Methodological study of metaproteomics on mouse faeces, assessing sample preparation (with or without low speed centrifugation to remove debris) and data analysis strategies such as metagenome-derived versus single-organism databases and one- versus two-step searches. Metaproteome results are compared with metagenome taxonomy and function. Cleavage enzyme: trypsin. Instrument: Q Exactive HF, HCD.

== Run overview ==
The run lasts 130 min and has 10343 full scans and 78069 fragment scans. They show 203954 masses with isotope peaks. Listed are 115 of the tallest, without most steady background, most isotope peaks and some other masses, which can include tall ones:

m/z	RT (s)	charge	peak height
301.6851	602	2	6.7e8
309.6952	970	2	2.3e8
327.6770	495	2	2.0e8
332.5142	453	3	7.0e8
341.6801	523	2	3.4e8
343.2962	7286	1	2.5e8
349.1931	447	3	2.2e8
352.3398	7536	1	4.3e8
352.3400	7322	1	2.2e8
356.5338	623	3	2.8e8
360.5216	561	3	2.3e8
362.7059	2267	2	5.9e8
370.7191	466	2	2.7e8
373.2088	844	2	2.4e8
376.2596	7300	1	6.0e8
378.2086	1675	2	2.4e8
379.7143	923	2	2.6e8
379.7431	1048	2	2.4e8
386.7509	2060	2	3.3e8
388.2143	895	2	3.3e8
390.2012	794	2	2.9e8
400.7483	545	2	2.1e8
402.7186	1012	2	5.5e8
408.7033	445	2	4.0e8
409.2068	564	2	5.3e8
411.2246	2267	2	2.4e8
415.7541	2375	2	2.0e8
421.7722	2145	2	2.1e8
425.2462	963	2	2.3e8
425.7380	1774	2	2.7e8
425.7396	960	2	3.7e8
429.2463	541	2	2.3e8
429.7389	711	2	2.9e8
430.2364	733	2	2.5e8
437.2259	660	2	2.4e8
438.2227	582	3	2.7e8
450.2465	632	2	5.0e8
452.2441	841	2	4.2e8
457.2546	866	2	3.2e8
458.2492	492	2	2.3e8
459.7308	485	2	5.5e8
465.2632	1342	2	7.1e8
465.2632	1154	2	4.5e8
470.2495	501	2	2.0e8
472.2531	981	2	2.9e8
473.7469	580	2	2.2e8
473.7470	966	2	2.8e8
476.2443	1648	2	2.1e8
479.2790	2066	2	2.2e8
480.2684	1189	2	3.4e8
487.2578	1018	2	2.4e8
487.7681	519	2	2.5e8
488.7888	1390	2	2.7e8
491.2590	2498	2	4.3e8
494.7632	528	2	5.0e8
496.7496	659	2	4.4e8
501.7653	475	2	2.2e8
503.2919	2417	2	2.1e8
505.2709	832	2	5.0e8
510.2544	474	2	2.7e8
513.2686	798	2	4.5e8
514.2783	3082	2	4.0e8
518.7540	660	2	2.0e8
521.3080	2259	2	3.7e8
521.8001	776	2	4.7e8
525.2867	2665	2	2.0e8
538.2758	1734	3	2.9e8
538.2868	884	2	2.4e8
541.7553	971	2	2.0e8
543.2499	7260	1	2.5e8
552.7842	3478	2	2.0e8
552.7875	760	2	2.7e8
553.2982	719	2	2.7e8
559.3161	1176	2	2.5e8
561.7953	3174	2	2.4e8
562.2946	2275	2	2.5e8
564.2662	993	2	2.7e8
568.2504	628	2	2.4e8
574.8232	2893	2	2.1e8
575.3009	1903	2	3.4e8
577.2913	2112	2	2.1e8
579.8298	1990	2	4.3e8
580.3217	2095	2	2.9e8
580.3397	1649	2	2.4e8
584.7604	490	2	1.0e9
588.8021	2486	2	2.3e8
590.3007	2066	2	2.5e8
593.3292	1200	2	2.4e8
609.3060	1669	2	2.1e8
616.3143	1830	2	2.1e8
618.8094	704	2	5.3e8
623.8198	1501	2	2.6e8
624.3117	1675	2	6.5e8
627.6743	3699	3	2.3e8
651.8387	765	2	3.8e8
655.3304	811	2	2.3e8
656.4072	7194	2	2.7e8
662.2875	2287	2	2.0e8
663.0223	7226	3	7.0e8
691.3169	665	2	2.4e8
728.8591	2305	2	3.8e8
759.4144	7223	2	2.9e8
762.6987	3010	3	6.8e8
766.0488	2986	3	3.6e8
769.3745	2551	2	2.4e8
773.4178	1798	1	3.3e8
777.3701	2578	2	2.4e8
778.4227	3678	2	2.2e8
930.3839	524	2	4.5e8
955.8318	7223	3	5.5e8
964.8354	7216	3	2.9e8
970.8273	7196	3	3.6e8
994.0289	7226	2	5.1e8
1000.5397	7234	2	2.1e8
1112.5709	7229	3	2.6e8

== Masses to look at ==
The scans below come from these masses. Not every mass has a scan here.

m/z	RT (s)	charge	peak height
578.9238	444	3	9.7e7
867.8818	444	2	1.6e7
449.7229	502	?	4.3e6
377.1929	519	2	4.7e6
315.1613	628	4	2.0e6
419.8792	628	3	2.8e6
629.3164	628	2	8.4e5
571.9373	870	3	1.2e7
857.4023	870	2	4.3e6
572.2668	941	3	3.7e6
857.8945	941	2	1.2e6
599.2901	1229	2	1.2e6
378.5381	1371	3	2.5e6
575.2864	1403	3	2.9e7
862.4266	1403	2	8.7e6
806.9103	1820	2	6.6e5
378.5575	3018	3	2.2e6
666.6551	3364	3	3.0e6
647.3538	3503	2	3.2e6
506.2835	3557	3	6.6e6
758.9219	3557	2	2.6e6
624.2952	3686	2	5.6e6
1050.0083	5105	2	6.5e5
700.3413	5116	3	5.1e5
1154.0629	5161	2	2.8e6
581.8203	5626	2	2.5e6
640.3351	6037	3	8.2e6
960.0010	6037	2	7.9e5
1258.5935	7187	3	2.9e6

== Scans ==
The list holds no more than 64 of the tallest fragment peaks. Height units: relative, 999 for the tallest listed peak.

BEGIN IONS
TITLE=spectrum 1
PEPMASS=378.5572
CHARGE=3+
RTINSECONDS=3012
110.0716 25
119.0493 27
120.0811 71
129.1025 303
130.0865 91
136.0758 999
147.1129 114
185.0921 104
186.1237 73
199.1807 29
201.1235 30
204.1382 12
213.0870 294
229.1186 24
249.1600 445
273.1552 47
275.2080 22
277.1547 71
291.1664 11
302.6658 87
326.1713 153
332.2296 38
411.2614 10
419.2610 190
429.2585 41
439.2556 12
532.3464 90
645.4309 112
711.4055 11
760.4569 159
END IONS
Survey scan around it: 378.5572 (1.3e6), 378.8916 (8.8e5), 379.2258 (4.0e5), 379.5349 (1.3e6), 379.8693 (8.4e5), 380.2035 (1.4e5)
Match: YLPDLLSGKK (99%)
Peaks accounted for: 129.1025 is y1-H2O; 130.0865 is y1-NH3; 136.0758 is imm Y; 147.1129 is y1; 185.0921 is internal PD-CO; 186.1237 is internal GK; 201.1235 is internal LS; 213.0870 is internal PD; 229.1186 is internal DL; 249.1600 is a2; 273.1552 is internal SGK; 275.2080 is y2; 277.1547 is b2; 326.1713 is internal LPD; 332.2296 is y3; 419.2610 is y4; 429.2585 is y8++; 439.2556 is internal LPDL; 532.3464 is y5; 645.4309 is y6; 760.4569 is y7

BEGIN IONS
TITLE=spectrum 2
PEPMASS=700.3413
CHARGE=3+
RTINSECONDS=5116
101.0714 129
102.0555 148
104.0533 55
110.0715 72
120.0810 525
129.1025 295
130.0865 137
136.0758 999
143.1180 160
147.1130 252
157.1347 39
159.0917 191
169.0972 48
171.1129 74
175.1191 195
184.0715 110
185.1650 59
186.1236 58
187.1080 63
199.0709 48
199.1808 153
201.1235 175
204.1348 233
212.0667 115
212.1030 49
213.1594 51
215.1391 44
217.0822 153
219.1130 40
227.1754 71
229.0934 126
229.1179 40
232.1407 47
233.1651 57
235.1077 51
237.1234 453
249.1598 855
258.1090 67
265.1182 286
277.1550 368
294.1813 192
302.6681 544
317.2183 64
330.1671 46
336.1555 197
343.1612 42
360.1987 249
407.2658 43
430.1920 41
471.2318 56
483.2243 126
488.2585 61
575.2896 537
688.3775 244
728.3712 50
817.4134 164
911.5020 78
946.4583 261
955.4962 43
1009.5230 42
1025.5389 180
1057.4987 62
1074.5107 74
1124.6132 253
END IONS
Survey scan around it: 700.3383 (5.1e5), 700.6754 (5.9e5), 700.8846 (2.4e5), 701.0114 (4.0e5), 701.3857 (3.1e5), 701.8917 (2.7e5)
Match: TYAFISDGGIQEEISQGAGR (99%)
Peaks accounted for: 101.0714 is imm Q; 102.0555 is imm E; 120.0810 is imm F; 136.0758 is imm Y; 143.1180 is internal GI-CO; 171.1129 is internal GI; 175.1191 is y1; 201.1235 is internal IS; 219.1130 is internal AF; 232.1407 is y2; 235.1077 is internal YA; 237.1234 is a2; 258.1090 is internal QE; 265.1182 is b2; 330.1671 is internal EIS; 336.1555 is b3; 343.1612 is internal DGGI; 360.1987 is y4; 471.2318 is y5-NH3; 483.2243 is b4; 488.2585 is y5; 575.2896 is y6; 688.3775 is y7; 817.4134 is y8; 946.4583 is y9; 1057.4987 is y10-NH3; 1074.5107 is y10

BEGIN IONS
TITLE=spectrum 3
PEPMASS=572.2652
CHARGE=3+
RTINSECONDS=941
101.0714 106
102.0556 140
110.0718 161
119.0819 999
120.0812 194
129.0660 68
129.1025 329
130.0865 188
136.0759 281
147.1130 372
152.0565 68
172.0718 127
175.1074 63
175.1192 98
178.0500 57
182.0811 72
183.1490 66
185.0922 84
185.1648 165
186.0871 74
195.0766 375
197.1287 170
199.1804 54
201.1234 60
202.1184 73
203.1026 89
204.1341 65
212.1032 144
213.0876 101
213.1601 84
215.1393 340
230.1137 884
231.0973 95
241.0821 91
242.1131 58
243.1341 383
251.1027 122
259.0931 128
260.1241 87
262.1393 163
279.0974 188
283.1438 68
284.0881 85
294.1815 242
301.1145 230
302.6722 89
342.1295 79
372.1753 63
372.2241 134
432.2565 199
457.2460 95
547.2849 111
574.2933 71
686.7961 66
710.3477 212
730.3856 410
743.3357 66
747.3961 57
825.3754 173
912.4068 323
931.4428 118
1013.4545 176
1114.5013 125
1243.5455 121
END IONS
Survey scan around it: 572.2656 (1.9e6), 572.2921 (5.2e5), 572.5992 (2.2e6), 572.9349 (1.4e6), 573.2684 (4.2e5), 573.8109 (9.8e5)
Match: TQIEQ[+0.9840]TTSDYDREK (99%)
Peaks accounted for: 101.0714 is imm Q; 102.0556 is imm E; 129.1025 is y1-H2O; 130.0865 is y1-NH3; 136.0759 is imm Y; 147.1130 is y1; 202.1184 is a2; 212.1032 is b2-H2O; 213.0876 is b2-NH3; 230.1137 is b2; 372.1753 is internal IEQ[+0.9840]; 432.2565 is y3; 547.2849 is y4; 686.7961 is y11++; 710.3477 is y5; 743.3357 is y12++; 825.3754 is y6; 912.4068 is y7; 1013.4545 is y8; 1114.5013 is y9; 1243.5455 is y10

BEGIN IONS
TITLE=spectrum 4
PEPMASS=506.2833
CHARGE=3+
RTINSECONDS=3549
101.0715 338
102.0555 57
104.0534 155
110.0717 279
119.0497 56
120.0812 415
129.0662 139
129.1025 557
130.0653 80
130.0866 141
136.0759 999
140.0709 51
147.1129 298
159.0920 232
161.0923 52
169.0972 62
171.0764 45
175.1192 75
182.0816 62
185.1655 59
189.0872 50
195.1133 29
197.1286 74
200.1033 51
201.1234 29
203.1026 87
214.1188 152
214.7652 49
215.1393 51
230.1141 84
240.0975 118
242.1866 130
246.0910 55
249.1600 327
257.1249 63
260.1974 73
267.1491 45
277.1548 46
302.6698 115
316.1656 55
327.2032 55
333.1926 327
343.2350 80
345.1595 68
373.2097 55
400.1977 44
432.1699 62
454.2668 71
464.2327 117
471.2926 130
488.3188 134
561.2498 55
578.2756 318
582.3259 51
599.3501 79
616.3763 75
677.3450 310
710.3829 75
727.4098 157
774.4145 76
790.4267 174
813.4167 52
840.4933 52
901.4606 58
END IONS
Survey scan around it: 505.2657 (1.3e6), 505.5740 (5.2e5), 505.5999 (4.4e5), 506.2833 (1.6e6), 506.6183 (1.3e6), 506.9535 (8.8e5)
Match: KLTQQQLVNMWK (99%)
Peaks accounted for: 101.0715 is imm Q; 104.0534 is imm M; 129.1025 is y1-H2O; 130.0866 is y1-NH3; 147.1129 is y1; 159.0920 is imm W; 242.1866 is b2; 316.1656 is y2-NH3; 327.2032 is internal LVN; 333.1926 is y2; 343.2350 is b3; 345.1595 is internal VNM; 432.1699 is internal NMW; 454.2668 is b4-NH3; 464.2327 is y3; 471.2926 is b4; 561.2498 is y4-NH3; 578.2756 is y4; 582.3259 is b5-NH3; 599.3501 is b5; 677.3450 is y5; 710.3829 is b6-NH3; 727.4098 is b6; 790.4267 is y6; 840.4933 is b7; 901.4606 is y7-NH3

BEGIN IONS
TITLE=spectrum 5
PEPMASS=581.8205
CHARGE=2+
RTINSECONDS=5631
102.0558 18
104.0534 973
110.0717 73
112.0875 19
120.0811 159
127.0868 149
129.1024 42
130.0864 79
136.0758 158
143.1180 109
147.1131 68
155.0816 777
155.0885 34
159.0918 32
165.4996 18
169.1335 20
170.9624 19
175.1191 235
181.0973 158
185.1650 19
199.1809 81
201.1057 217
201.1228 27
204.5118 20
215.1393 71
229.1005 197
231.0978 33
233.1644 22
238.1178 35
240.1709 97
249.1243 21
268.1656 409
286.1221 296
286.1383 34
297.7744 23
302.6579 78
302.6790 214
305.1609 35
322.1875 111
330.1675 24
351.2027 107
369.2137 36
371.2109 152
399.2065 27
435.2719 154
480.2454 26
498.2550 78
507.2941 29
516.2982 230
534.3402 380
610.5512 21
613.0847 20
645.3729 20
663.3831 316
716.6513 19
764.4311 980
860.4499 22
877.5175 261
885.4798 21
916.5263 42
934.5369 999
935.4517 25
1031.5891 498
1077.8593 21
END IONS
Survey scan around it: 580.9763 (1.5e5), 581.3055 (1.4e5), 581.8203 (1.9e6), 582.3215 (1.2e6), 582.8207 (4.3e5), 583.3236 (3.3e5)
Match: MPGLTEVIFR (99%)
Peaks accounted for: 102.0558 is imm E; 104.0534 is imm M; 112.0875 is imm R-NH3; 120.0811 is imm F; 127.0868 is internal PG-CO; 155.0816 is internal PG; 175.1191 is y1; 201.1057 is a2; 215.1393 is internal LT; 229.1005 is b2; 231.0978 is internal TE; 268.1656 is internal PGL; 286.1221 is b3; 305.1609 is y2-NH3; 322.1875 is y2; 330.1675 is internal TEV; 369.2137 is internal PGLT; 371.2109 is a4; 399.2065 is b4; 435.2719 is y3; 498.2550 is internal PGLTE; 507.2941 is y9-H2O++; 516.2982 is y9++; 534.3402 is y4; 645.3729 is y5-H2O; 663.3831 is y5; 764.4311 is y6; 877.5175 is y7; 916.5263 is y8-H2O; 934.5369 is y8; 1031.5891 is y9

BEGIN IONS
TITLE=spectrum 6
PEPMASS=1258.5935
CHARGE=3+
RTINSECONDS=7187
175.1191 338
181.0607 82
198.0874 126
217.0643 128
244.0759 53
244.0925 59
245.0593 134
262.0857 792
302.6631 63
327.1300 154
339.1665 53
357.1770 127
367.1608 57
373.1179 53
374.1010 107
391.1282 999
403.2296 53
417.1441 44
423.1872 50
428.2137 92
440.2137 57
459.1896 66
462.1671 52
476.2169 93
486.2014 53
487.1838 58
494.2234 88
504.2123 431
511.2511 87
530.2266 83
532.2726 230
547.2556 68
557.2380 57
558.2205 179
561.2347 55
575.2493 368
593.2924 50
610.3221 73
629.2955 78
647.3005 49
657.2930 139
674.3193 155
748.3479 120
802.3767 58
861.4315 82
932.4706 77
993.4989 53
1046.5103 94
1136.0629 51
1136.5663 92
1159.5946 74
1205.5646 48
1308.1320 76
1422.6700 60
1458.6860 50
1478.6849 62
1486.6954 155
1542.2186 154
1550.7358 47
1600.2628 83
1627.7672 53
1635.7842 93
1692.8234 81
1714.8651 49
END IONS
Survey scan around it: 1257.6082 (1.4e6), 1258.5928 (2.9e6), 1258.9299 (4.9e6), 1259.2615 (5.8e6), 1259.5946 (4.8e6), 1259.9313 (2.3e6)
Match: M[+15.9949]NELATQAANGTNSTTDRKAIQDEVDQLSTEIDR with a sodium ion in place of a proton (+21.982 Da); the site is not settled (40%); else none of these (60%)
Peaks accounted for: 175.1191 is y1; 198.0874 is b2-CH4SO; 244.0759 is b2-H2O; 244.0925 is internal NE; 245.0593 is b2-NH3; 262.0857 is b2; 327.1300 is b3-CH4SO; 339.1665 is internal NEL-H2O; 357.1770 is internal NEL; 373.1179 is b3-H2O; 374.1010 is b3-NH3; 391.1282 is b3; 403.2296 is y3; 428.2137 is internal NELA; 440.2137 is b4-CH4SO; 476.2169 is a4; 486.2014 is b4-H2O; 487.1838 is b4-NH3; 504.2123 is b4; 511.2511 is b5-CH4SO; 532.2726 is y4; 547.2556 is a5; 557.2380 is b5-H2O; 558.2205 is b5-NH3; 575.2493 is b5; 1600.2628 is y29++; 1635.7842 is y30++

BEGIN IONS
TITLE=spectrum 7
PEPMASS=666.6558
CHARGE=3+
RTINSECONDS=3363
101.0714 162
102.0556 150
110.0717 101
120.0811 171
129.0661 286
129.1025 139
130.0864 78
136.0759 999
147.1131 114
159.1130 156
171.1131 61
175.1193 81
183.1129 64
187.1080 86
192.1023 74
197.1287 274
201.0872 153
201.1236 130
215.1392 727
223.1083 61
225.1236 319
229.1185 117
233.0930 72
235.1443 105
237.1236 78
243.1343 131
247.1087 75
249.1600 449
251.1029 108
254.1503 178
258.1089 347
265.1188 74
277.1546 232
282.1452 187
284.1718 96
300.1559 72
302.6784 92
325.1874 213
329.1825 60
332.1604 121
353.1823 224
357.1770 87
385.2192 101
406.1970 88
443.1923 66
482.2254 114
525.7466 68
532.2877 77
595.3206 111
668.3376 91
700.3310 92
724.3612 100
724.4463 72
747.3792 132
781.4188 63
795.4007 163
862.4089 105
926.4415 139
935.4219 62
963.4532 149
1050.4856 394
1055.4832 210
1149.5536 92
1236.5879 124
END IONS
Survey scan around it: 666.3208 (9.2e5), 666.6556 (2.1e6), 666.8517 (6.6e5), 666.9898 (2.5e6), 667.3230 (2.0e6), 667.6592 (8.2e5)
Match: ELGAEVYSVSTDSQFTHK (99%)
Peaks accounted for: 101.0714 is imm Q; 102.0556 is a1; 110.0717 is imm H; 120.0811 is imm F; 129.0661 is internal GA; 129.1025 is y1-H2O; 130.0864 is y1-NH3; 136.0759 is imm Y; 147.1131 is y1; 159.1130 is internal SV-CO; 171.1131 is internal LG; 187.1080 is internal SV; 201.0872 is internal AE; 201.1236 is internal EV-CO; 215.1392 is a2; 223.1083 is internal YS-CO; 225.1236 is b2-H2O; 229.1185 is internal EV; 233.0930 is internal YS-H2O; 243.1343 is b2; 251.1029 is internal YS; 258.1089 is internal GAE; 282.1452 is b3-H2O; 284.1718 is y2; 300.1559 is b3; 353.1823 is b4-H2O; 357.1770 is internal GAEV; 385.2192 is y3; 482.2254 is y8++; 525.7466 is y9++; 532.2877 is y4; 700.3310 is y12++; 747.3792 is y6; 862.4089 is y7; 963.4532 is y8; 1050.4856 is y9; 1149.5536 is y10; 1236.5879 is y11

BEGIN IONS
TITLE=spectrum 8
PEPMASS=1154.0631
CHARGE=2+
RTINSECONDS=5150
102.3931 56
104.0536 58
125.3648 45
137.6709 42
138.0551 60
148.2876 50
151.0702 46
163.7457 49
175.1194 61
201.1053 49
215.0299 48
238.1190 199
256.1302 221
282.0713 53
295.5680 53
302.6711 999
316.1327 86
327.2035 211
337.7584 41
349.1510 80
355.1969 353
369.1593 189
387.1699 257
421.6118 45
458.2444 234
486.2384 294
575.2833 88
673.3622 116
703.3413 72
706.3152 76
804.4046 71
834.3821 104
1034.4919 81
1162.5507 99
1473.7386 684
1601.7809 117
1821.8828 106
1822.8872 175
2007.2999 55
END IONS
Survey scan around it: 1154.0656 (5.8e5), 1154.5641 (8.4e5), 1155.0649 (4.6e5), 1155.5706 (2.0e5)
Match: MPSAVGYQPTLQTEMGALQER (99%)
Peaks accounted for: 104.0536 is imm M; 175.1194 is y1; 201.1053 is a2; 238.1190 is internal PSA-H2O; 256.1302 is internal PSA; 316.1327 is b3; 349.1510 is internal GYQ; 355.1969 is internal PSAV; 369.1593 is b4-H2O; 387.1699 is b4; 458.2444 is a5; 486.2384 is b5; 575.2833 is internal PSAVGY; 673.3622 is y6; 804.4046 is y7; 834.3821 is b8; 1034.4919 is y9; 1162.5507 is y10; 1473.7386 is y13; 1821.8828 is y16; 1822.8872 is y16 isotope

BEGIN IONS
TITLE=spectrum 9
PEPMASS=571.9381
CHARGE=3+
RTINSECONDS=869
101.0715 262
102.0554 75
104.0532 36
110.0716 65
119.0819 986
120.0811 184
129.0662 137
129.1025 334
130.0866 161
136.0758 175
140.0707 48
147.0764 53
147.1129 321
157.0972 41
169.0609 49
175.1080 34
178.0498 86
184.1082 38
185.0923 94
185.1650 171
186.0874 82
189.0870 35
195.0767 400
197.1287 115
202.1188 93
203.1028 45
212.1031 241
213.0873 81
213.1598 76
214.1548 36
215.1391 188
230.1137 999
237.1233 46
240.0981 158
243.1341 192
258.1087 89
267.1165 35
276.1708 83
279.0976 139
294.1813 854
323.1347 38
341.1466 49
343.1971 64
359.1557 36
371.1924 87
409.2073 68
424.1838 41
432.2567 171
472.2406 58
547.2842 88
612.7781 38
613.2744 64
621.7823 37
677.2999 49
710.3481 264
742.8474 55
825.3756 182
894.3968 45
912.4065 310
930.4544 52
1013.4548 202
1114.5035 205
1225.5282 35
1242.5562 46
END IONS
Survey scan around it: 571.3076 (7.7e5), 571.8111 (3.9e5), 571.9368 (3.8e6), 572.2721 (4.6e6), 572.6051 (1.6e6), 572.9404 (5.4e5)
Relative to scan 3, the neutral mass is about 0.98 Da lighter. Recurring here: that scan's y1, y3, y4, y5, y6, y7, y8 and y9. Moved by the same mass, divided by the ion's charge: scan 3's y10 to 1242.5562, y12++ to 742.8474.
Match: TQIEQTTSDYDREK (99%)
Peaks accounted for: 101.0715 is imm Q; 102.0554 is imm E; 129.1025 is y1-H2O; 130.0866 is y1-NH3; 136.0758 is imm Y; 147.1129 is y1; 175.1080 is internal TT-CO; 185.0923 is internal TT-H2O; 189.0870 is internal TS; 202.1188 is a2; 203.1028 is internal TT; 212.1031 is b2-H2O; 213.0873 is b2-NH3; 215.1391 is internal IE-CO; 230.1137 is b2; 240.0981 is internal EQ-H2O; 243.1341 is internal IE; 258.1087 is internal EQ; 279.0976 is internal DY; 341.1466 is internal EQT-H2O; 343.1971 is b3; 359.1557 is internal EQT; 371.1924 is internal QIE; 432.2567 is y3; 472.2406 is b4; 547.2842 is y4; 612.7781 is y10-H2O++; 613.2744 is y10-NH3++; 621.7823 is y10++; 677.2999 is y11-H2O++; 710.3481 is y5; 742.8474 is y12++; 825.3756 is y6; 894.3968 is y7-H2O; 912.4065 is y7; 1013.4548 is y8; 1114.5035 is y9; 1225.5282 is y10-NH3; 1242.5562 is y10

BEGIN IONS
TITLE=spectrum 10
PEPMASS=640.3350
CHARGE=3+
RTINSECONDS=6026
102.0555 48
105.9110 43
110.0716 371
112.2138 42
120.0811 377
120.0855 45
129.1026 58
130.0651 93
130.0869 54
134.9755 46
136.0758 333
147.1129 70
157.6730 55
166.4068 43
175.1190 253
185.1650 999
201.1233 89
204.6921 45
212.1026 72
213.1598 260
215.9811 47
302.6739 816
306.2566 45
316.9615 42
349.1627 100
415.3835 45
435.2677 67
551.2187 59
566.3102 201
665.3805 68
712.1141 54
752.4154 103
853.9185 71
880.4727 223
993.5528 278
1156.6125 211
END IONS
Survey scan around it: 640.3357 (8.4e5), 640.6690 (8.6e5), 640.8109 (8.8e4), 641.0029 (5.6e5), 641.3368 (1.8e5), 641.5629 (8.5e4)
Match: VLSDPNHYLQSVMFIR (99%)
Peaks accounted for: 110.0716 is imm H; 120.0811 is imm F; 136.0758 is imm Y; 175.1190 is y1; 185.1650 is a2; 201.1233 is internal LS; 212.1026 is internal PN; 213.1598 is b2; 349.1627 is internal PNH; 435.2677 is y3; 566.3102 is y4; 665.3805 is y5; 752.4154 is y6; 853.9185 is y14++; 880.4727 is y7; 993.5528 is y8; 1156.6125 is y9

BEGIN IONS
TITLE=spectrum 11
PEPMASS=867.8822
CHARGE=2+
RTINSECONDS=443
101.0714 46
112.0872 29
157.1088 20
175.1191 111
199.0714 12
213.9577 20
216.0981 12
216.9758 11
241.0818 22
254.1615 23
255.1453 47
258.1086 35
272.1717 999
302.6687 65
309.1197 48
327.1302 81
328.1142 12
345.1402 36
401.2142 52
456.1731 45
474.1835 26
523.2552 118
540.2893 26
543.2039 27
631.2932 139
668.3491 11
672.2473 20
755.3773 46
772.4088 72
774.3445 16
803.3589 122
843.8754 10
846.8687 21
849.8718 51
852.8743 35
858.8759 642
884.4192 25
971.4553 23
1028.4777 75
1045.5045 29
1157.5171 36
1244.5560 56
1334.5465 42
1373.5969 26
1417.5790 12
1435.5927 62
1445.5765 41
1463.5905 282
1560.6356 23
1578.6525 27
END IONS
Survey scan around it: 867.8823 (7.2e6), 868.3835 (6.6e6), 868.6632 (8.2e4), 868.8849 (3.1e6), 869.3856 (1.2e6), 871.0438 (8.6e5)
Match: ESQESEGSESQREPR (99%)
Peaks accounted for: 101.0714 is imm Q; 112.0872 is imm R-NH3; 157.1088 is y1-H2O; 175.1191 is y1; 199.0714 is b2-H2O; 216.0981 is internal SQ; 254.1615 is y2-H2O; 255.1453 is y2-NH3; 258.1086 is internal QE; 272.1717 is y2; 327.1302 is b3-H2O; 328.1142 is b3-NH3; 345.1402 is b3; 401.2142 is y3; 456.1731 is b4-H2O; 474.1835 is b4; 523.2552 is y9++; 540.2893 is y4-NH3; 543.2039 is b5-H2O; 631.2932 is y11++; 668.3491 is y5-NH3; 672.2473 is b6-H2O; 755.3773 is y6-NH3; 772.4088 is y6; 803.3589 is y14++; 858.8759 is prec-H2O++; 884.4192 is y7-NH3; 971.4553 is y8-NH3; 1028.4777 is y9-NH3; 1045.5045 is y9; 1157.5171 is y10-NH3; 1244.5560 is y11-NH3; 1334.5465 is b12; 1373.5969 is y12-NH3; 1435.5927 is a13; 1445.5765 is b13-H2O; 1463.5905 is b13; 1560.6356 is b14

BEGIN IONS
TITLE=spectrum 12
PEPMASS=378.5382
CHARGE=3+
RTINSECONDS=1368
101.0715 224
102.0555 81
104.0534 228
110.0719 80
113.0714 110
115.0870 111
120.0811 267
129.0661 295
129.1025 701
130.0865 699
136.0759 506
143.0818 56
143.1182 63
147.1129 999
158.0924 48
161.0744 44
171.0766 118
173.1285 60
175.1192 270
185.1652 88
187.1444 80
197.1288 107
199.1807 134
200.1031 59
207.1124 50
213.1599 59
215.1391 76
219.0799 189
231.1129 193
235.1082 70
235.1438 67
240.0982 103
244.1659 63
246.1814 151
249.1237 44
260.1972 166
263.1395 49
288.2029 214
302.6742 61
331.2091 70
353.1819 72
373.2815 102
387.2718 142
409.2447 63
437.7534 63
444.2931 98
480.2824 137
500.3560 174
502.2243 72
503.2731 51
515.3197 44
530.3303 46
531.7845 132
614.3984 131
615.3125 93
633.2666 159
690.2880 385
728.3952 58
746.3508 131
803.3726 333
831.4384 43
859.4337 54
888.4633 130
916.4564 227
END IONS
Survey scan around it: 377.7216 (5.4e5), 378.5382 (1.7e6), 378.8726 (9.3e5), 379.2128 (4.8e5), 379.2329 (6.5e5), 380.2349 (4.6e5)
Match: AGMTREDLLK (99%)
Peaks accounted for: 101.0715 is a2; 102.0555 is imm E; 104.0534 is imm M; 129.0661 is b2; 129.1025 is y1-H2O; 130.0865 is y1-NH3; 147.1129 is y1; 187.1444 is y3++; 260.1972 is y2; 373.2815 is y3; 437.7534 is y7++; 502.2243 is internal TRED; 503.2731 is y8++; 531.7845 is y9++

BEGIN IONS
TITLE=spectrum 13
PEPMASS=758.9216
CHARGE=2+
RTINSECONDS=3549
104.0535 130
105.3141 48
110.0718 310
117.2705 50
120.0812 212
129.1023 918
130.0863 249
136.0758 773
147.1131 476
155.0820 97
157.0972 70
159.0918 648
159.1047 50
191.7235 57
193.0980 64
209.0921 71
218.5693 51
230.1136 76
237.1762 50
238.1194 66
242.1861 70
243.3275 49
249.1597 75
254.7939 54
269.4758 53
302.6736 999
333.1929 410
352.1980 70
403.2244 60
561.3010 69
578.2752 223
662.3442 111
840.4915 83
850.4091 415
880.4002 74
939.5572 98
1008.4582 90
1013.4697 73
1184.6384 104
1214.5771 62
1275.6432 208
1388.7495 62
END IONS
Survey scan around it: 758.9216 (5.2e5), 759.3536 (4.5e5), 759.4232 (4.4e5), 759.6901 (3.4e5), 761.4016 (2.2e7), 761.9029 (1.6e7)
Same neutral mass as scan 4, at another charge and at about the same time. Recurring here: that scan's b2, b7, y1, y2 and y4.
Match: KLTQQQLVNMWK (99%)
Peaks accounted for: 104.0535 is imm M; 129.1023 is y1-H2O; 130.0863 is y1-NH3; 147.1131 is y1; 159.0918 is imm W; 242.1861 is b2; 333.1929 is y2; 578.2752 is y4; 840.4915 is b7; 939.5572 is b8; 1184.6384 is b10; 1275.6432 is y10; 1388.7495 is y11

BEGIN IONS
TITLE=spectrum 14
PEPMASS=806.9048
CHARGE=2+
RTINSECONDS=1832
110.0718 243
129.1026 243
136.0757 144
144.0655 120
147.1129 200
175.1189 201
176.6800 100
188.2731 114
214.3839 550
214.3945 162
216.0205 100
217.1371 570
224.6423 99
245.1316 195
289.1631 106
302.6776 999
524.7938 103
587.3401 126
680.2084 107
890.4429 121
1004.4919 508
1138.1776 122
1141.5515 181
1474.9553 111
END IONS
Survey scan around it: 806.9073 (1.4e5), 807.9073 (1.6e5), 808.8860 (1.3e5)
Match: unidentified

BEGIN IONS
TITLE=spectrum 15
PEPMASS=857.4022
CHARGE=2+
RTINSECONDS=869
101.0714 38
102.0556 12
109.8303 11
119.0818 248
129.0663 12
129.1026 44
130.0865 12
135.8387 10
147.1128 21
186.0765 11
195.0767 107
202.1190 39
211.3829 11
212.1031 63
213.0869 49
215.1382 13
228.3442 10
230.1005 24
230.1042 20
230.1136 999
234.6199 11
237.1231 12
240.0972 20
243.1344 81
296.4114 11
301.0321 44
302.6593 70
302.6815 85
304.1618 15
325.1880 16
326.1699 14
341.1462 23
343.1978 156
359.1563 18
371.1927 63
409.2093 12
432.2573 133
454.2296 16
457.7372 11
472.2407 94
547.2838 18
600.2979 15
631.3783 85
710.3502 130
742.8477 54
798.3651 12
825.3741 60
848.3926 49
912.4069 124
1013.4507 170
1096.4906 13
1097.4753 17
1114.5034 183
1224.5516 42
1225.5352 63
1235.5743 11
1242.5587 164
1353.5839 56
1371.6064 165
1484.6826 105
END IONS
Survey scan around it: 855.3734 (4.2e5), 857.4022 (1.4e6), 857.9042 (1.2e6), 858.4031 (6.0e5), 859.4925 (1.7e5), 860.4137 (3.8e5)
Same neutral mass as scan 9, in a different charge state and at about the same time. The peaks in common include that scan's y4, y5, y6, y7, y8, y9, y10 and y12++.
Match: TQIEQTTSDYDREK (99%)
Peaks accounted for: 101.0714 is imm Q; 102.0556 is imm E; 129.1026 is y1-H2O; 130.0865 is y1-NH3; 147.1128 is y1; 202.1190 is a2; 212.1031 is b2-H2O; 213.0869 is b2-NH3; 215.1382 is internal IE-CO; 230.1136 is b2; 243.1344 is internal IE; 325.1880 is b3-H2O; 326.1699 is b3-NH3; 341.1462 is internal EQT-H2O; 343.1978 is b3; 359.1563 is internal EQT; 371.1927 is internal QIE; 432.2573 is y3; 454.2296 is b4-H2O; 472.2407 is b4; 547.2838 is y4; 600.2979 is b5; 710.3502 is y5; 742.8477 is y12++; 798.3651 is y13-NH3++; 825.3741 is y6; 848.3926 is prec-H2O++; 912.4069 is y7; 1013.4507 is y8; 1096.4906 is y9-H2O; 1097.4753 is y9-NH3; 1114.5034 is y9; 1224.5516 is y10-H2O; 1225.5352 is y10-NH3; 1242.5587 is y10; 1353.5839 is y11-H2O; 1371.6064 is y11; 1484.6826 is y12

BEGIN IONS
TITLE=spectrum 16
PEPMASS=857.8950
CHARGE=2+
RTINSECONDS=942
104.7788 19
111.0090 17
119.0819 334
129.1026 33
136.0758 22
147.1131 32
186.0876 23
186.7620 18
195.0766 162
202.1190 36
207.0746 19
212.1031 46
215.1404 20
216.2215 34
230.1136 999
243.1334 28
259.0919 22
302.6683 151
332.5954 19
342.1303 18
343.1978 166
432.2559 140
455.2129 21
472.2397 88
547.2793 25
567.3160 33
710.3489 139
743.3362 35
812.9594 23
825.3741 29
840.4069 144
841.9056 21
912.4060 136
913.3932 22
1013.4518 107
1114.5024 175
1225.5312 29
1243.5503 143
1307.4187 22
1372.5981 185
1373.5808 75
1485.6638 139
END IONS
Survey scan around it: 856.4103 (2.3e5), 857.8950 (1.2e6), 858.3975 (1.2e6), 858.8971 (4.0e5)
Same neutral mass as scan 3, at another charge and at about the same time. Shared peaks include that scan's y4, y5, y6, y7, y8, y9, y10 and y12++.
Match: TQIEQ[+0.9840]TTSDYDREK (99%)
Peaks accounted for: 129.1026 is y1-H2O; 136.0758 is imm Y; 147.1131 is y1; 202.1190 is a2; 212.1031 is b2-H2O; 215.1404 is internal IE-CO; 230.1136 is b2; 243.1334 is internal IE; 259.0919 is internal EQ[+0.9840]; 343.1978 is b3; 432.2559 is y3; 455.2129 is b4-NH3; 472.2397 is b4; 547.2793 is y4; 710.3489 is y5; 743.3362 is y12++; 825.3741 is y6; 912.4060 is y7; 1013.4518 is y8; 1114.5024 is y9; 1225.5312 is y10-H2O; 1243.5503 is y10; 1372.5981 is y11; 1485.6638 is y12

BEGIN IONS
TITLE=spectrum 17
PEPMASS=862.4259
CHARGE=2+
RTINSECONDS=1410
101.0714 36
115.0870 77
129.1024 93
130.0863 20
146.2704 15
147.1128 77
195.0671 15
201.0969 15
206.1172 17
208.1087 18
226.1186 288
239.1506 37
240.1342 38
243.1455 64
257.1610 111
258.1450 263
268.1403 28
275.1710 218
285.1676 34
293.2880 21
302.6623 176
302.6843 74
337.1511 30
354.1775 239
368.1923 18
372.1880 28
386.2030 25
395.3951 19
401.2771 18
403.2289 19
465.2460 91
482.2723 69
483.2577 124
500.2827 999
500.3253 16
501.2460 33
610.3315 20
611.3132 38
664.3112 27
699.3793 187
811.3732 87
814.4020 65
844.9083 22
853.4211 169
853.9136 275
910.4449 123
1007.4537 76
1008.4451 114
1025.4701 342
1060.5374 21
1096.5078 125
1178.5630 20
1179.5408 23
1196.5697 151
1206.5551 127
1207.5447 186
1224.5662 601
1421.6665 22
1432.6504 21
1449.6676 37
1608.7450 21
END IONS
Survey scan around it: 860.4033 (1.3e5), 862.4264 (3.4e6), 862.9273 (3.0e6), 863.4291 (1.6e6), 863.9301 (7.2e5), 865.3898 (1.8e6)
Match: QRESYFVDAQPQQK (99%)
Peaks accounted for: 101.0714 is a1; 129.1024 is y1-H2O; 130.0863 is y1-NH3; 147.1128 is y1; 226.1186 is internal QP; 257.1610 is y2-H2O; 258.1450 is y2-NH3; 268.1403 is b2-NH3; 275.1710 is y2; 285.1676 is b2; 354.1775 is internal QPQ; 386.2030 is y3-NH3; 403.2289 is y3; 482.2723 is y4-H2O; 483.2577 is y4-NH3; 500.2827 is y4; 501.2460 is b4; 611.3132 is y5-NH3; 664.3112 is b5; 699.3793 is y6; 811.3732 is b6; 814.4020 is y7; 853.4211 is prec-H2O++; 853.9136 is prec-NH3++; 910.4449 is b7; 1007.4537 is b8-H2O; 1008.4451 is b8-NH3; 1025.4701 is b8; 1060.5374 is y9; 1096.5078 is b9; 1196.5697 is a10; 1206.5551 is b10-H2O; 1207.5447 is b10-NH3; 1224.5662 is b10; 1421.6665 is y12-H2O; 1432.6504 is b12-NH3; 1449.6676 is b12

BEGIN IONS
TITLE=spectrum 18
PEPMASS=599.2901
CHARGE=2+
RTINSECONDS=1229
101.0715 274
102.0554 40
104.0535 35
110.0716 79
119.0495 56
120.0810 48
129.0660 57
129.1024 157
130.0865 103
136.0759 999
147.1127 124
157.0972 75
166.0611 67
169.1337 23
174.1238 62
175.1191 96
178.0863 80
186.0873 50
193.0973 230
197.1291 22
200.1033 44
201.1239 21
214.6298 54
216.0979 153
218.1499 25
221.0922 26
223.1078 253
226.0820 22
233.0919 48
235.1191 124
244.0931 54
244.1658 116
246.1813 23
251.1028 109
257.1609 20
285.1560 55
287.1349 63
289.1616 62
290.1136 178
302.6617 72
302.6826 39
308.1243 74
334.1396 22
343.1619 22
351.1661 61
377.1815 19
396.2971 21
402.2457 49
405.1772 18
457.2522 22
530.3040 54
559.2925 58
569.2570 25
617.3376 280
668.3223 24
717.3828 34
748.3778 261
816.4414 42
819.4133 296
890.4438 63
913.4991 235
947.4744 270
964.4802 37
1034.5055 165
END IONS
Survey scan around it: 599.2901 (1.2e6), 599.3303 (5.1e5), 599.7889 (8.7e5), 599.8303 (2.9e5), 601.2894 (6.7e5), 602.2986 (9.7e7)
Match: YSGAAMSQINR (99%)
Peaks accounted for: 101.0715 is imm Q; 104.0535 is imm M; 129.0660 is internal GA; 136.0759 is imm Y; 175.1191 is y1; 200.1033 is internal GAA; 216.0979 is internal SQ; 223.1078 is a2; 233.0919 is b2-H2O; 251.1028 is b2; 287.1349 is internal SGAA; 289.1616 is y2; 290.1136 is b3-H2O; 308.1243 is b3; 402.2457 is y3; 530.3040 is y4; 617.3376 is y5; 748.3778 is y6; 819.4133 is y7; 890.4438 is y8; 947.4744 is y9; 1034.5055 is y10

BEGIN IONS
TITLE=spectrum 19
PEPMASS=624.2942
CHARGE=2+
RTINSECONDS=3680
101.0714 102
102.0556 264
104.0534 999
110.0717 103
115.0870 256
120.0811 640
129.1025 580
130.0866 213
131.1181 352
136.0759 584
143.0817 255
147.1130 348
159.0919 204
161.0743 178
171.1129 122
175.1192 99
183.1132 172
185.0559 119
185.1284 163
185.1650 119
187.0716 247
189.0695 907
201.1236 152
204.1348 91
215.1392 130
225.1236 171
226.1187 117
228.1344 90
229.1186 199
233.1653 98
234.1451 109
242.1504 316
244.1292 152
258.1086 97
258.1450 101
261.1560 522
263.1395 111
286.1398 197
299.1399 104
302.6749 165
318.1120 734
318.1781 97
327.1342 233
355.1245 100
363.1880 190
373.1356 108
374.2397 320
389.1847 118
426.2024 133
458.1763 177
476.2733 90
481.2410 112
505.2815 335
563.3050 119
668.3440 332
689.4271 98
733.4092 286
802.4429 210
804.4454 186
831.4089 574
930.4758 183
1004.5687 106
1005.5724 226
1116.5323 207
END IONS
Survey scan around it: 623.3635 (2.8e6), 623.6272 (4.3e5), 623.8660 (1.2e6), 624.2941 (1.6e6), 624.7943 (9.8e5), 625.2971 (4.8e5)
Match: MGEVYYMLNK (99%)
Peaks accounted for: 102.0556 is imm E; 104.0534 is imm M; 129.1025 is y1-H2O; 130.0866 is y1-NH3; 136.0759 is imm Y; 147.1130 is y1; 161.0743 is a2; 187.0716 is internal GE; 189.0695 is b2; 201.1236 is internal EV-CO; 228.1344 is internal LN; 229.1186 is internal EV; 244.1292 is y2-NH3; 261.1560 is y2; 263.1395 is internal VY; 286.1398 is internal GEV; 299.1399 is internal YY-CO; 318.1120 is b3; 327.1342 is internal YY; 374.2397 is y3; 426.2024 is internal VYY; 458.1763 is internal YYM; 505.2815 is y4; 668.3440 is y5; 831.4089 is y6; 930.4758 is y7; 1116.5323 is y9
Likely co-fragmented peptide: AADDAAGLSISEK (2+), giving 143.0817 is b2; 258.1086 is b3; 363.1880 is y3; 373.1356 is b4; 476.2733 is y4; 563.3050 is y5; 733.4092 is y7; 804.4454 is y8

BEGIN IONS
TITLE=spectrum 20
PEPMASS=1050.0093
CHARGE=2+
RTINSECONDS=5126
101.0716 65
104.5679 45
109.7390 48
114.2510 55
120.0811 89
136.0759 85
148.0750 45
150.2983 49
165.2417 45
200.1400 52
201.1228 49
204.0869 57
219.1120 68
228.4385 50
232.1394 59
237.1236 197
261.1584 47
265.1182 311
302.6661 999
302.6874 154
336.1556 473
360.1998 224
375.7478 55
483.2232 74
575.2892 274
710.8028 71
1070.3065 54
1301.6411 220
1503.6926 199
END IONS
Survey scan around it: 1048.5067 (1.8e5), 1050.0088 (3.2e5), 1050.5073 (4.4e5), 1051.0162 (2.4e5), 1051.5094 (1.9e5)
Same neutral mass as scan 2, at another charge and at about the same time. Recurring here: that scan's b2, b3, b4, y2, y4 and y6.
Match: TYAFISDGGIQEEISQGAGR (90%)
Peaks accounted for: 101.0716 is imm Q; 120.0811 is imm F; 136.0759 is imm Y; 201.1228 is internal IS; 219.1120 is internal AF; 232.1394 is y2; 237.1236 is a2; 261.1584 is internal FI; 265.1182 is b2; 336.1556 is b3; 360.1998 is y4; 483.2232 is b4; 575.2892 is y6; 1301.6411 is y13; 1503.6926 is y15

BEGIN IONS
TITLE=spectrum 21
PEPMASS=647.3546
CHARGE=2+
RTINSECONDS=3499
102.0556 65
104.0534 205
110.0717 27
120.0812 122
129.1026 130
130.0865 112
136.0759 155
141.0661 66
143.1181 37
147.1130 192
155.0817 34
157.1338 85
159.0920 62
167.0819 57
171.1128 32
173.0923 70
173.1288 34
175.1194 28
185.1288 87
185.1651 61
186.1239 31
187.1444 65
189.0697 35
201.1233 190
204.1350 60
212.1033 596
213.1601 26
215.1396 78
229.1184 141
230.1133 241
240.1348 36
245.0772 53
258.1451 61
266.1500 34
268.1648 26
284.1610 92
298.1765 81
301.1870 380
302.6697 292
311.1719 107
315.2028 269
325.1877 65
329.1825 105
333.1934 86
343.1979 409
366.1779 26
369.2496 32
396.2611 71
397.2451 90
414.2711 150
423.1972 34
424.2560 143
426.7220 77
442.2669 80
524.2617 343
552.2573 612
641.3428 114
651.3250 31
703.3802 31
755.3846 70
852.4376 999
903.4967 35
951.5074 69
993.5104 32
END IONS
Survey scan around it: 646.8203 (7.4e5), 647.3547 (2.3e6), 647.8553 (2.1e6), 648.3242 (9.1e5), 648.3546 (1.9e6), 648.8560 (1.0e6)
Match: GTALVPGGPGWPGK (99%)
Peaks accounted for: 129.1026 is y1-H2O; 130.0865 is y1-NH3; 141.0661 is b2-H2O; 147.1130 is y1; 155.0817 is internal PG; 157.1338 is internal AL-CO; 159.0920 is imm W; 173.0923 is internal TA; 185.1288 is internal AL; 185.1651 is internal LV-CO; 186.1239 is y2-H2O; 204.1350 is y2; 212.1033 is b3-H2O; 213.1601 is internal LV; 230.1133 is b3; 284.1610 is y3-NH3; 301.1870 is y3; 311.1719 is internal VPGG; 315.2028 is a4; 325.1877 is b4-H2O; 343.1979 is b4; 366.1779 is internal PGGPG; 414.2711 is a5; 424.2560 is b5-H2O; 426.7220 is y9++; 442.2669 is b5; 552.2573 is internal PGGPGW; 641.3428 is y6; 755.3846 is y8; 852.4376 is y9; 951.5074 is y10; 993.5104 is b11

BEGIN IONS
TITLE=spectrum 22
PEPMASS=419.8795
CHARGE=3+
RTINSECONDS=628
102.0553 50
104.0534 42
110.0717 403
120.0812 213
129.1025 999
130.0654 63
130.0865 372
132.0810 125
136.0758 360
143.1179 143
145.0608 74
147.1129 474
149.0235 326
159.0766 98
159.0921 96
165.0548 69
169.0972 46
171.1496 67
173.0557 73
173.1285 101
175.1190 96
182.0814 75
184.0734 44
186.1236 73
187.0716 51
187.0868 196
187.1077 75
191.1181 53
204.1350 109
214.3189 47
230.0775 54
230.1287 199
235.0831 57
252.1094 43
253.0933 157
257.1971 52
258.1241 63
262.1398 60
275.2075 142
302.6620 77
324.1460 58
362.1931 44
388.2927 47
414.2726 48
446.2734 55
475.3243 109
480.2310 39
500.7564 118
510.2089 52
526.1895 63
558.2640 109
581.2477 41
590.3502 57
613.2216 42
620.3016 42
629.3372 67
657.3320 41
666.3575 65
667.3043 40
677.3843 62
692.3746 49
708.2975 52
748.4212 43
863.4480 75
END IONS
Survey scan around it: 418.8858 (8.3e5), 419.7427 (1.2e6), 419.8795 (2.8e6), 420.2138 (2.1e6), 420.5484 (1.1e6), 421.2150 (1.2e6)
Match: AWHDASDSIKK (99%)
Peaks accounted for: 110.0717 is imm H; 129.1025 is y1-H2O; 130.0865 is y1-NH3; 147.1129 is y1; 159.0921 is imm W; 230.1287 is a2; 257.1971 is y2-H2O; 258.1241 is b2; 275.2075 is y2; 388.2927 is y3; 475.3243 is y4; 500.7564 is y9++; 510.2089 is b4; 581.2477 is b5; 590.3502 is y5; 677.3843 is y6; 748.4212 is y7; 863.4480 is y8

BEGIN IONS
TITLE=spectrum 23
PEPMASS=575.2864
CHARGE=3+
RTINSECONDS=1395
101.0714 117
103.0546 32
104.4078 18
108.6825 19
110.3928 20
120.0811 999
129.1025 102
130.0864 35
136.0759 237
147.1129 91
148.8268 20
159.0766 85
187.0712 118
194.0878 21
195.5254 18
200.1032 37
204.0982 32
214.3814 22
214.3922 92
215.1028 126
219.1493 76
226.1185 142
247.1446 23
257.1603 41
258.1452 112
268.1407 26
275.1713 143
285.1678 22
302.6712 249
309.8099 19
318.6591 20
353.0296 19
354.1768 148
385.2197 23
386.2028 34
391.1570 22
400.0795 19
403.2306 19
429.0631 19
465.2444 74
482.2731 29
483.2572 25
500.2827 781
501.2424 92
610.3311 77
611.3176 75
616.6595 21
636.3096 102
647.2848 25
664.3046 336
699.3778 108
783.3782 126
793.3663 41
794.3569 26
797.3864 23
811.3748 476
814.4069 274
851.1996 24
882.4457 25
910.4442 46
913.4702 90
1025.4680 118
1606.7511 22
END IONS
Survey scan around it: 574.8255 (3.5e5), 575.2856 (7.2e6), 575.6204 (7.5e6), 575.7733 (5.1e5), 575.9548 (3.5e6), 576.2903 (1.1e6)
The same neutral mass as scan 17, at another charge and at about the same time. The peaks in common include scan 17's b7, b8, y1, y2, y3, y4, y6 and y7.
Match: QRESYFVDAQPQQK (99%)
Peaks accounted for: 101.0714 is a1; 120.0811 is imm F; 129.1025 is y1-H2O; 130.0864 is y1-NH3; 136.0759 is imm Y; 147.1129 is y1; 159.0766 is internal DA-CO; 187.0712 is internal DA; 200.1032 is internal AQ; 215.1028 is internal VD; 219.1493 is internal FV-CO; 226.1185 is internal QP; 247.1446 is internal FV; 257.1603 is y2-H2O; 258.1452 is y2-NH3; 268.1407 is b2-NH3; 275.1713 is y2; 285.1678 is b2; 354.1768 is internal QPQ; 385.2197 is y3-H2O; 386.2028 is y3-NH3; 403.2306 is y3; 482.2731 is y4-H2O; 483.2572 is y4-NH3; 500.2827 is y4; 501.2424 is b4; 611.3176 is y5-NH3; 636.3096 is a5; 647.2848 is b5-NH3; 664.3046 is b5; 699.3778 is y6; 783.3782 is a6; 793.3663 is b6-H2O; 797.3864 is y7-NH3; 811.3748 is b6; 814.4069 is y7; 882.4457 is a7; 910.4442 is b7; 913.4702 is y8; 1025.4680 is b8

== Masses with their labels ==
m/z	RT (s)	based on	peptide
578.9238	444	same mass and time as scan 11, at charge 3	ESQESEGSESQREPR
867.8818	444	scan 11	ESQESEGSESQREPR
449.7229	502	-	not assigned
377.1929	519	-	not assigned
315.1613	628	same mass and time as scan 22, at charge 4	AWHDASDSIKK
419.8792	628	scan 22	AWHDASDSIKK
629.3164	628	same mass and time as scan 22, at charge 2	AWHDASDSIKK
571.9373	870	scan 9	TQIEQTTSDYDREK
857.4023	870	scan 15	TQIEQTTSDYDREK
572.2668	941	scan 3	TQIEQ[+0.9840]TTSDYDREK
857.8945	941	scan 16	TQIEQ[+0.9840]TTSDYDREK
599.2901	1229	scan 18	YSGAAMSQINR
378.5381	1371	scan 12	AGMTREDLLK
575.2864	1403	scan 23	QRESYFVDAQPQQK
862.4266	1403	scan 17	QRESYFVDAQPQQK
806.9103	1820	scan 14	not assigned
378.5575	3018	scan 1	YLPDLLSGKK
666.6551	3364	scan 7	ELGAEVYSVSTDSQFTHK
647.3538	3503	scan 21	GTALVPGGPGWPGK
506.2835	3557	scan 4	KLTQQQLVNMWK
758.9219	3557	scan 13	KLTQQQLVNMWK
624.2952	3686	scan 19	MGEVYYMLNK
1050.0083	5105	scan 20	TYAFISDGGIQEEISQGAGR
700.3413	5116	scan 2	TYAFISDGGIQEEISQGAGR
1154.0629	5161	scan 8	MPSAVGYQPTLQTEMGALQER
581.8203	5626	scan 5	MPGLTEVIFR
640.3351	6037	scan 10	VLSDPNHYLQSVMFIR
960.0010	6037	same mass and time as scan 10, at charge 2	VLSDPNHYLQSVMFIR
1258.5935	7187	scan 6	M[+15.9949]NELATQAANGTNSTTDRKAIQDEVDQLSTEIDR, carrying a sodium ion in place of a proton (+21.982 Da) at an undetermined site (only a guess)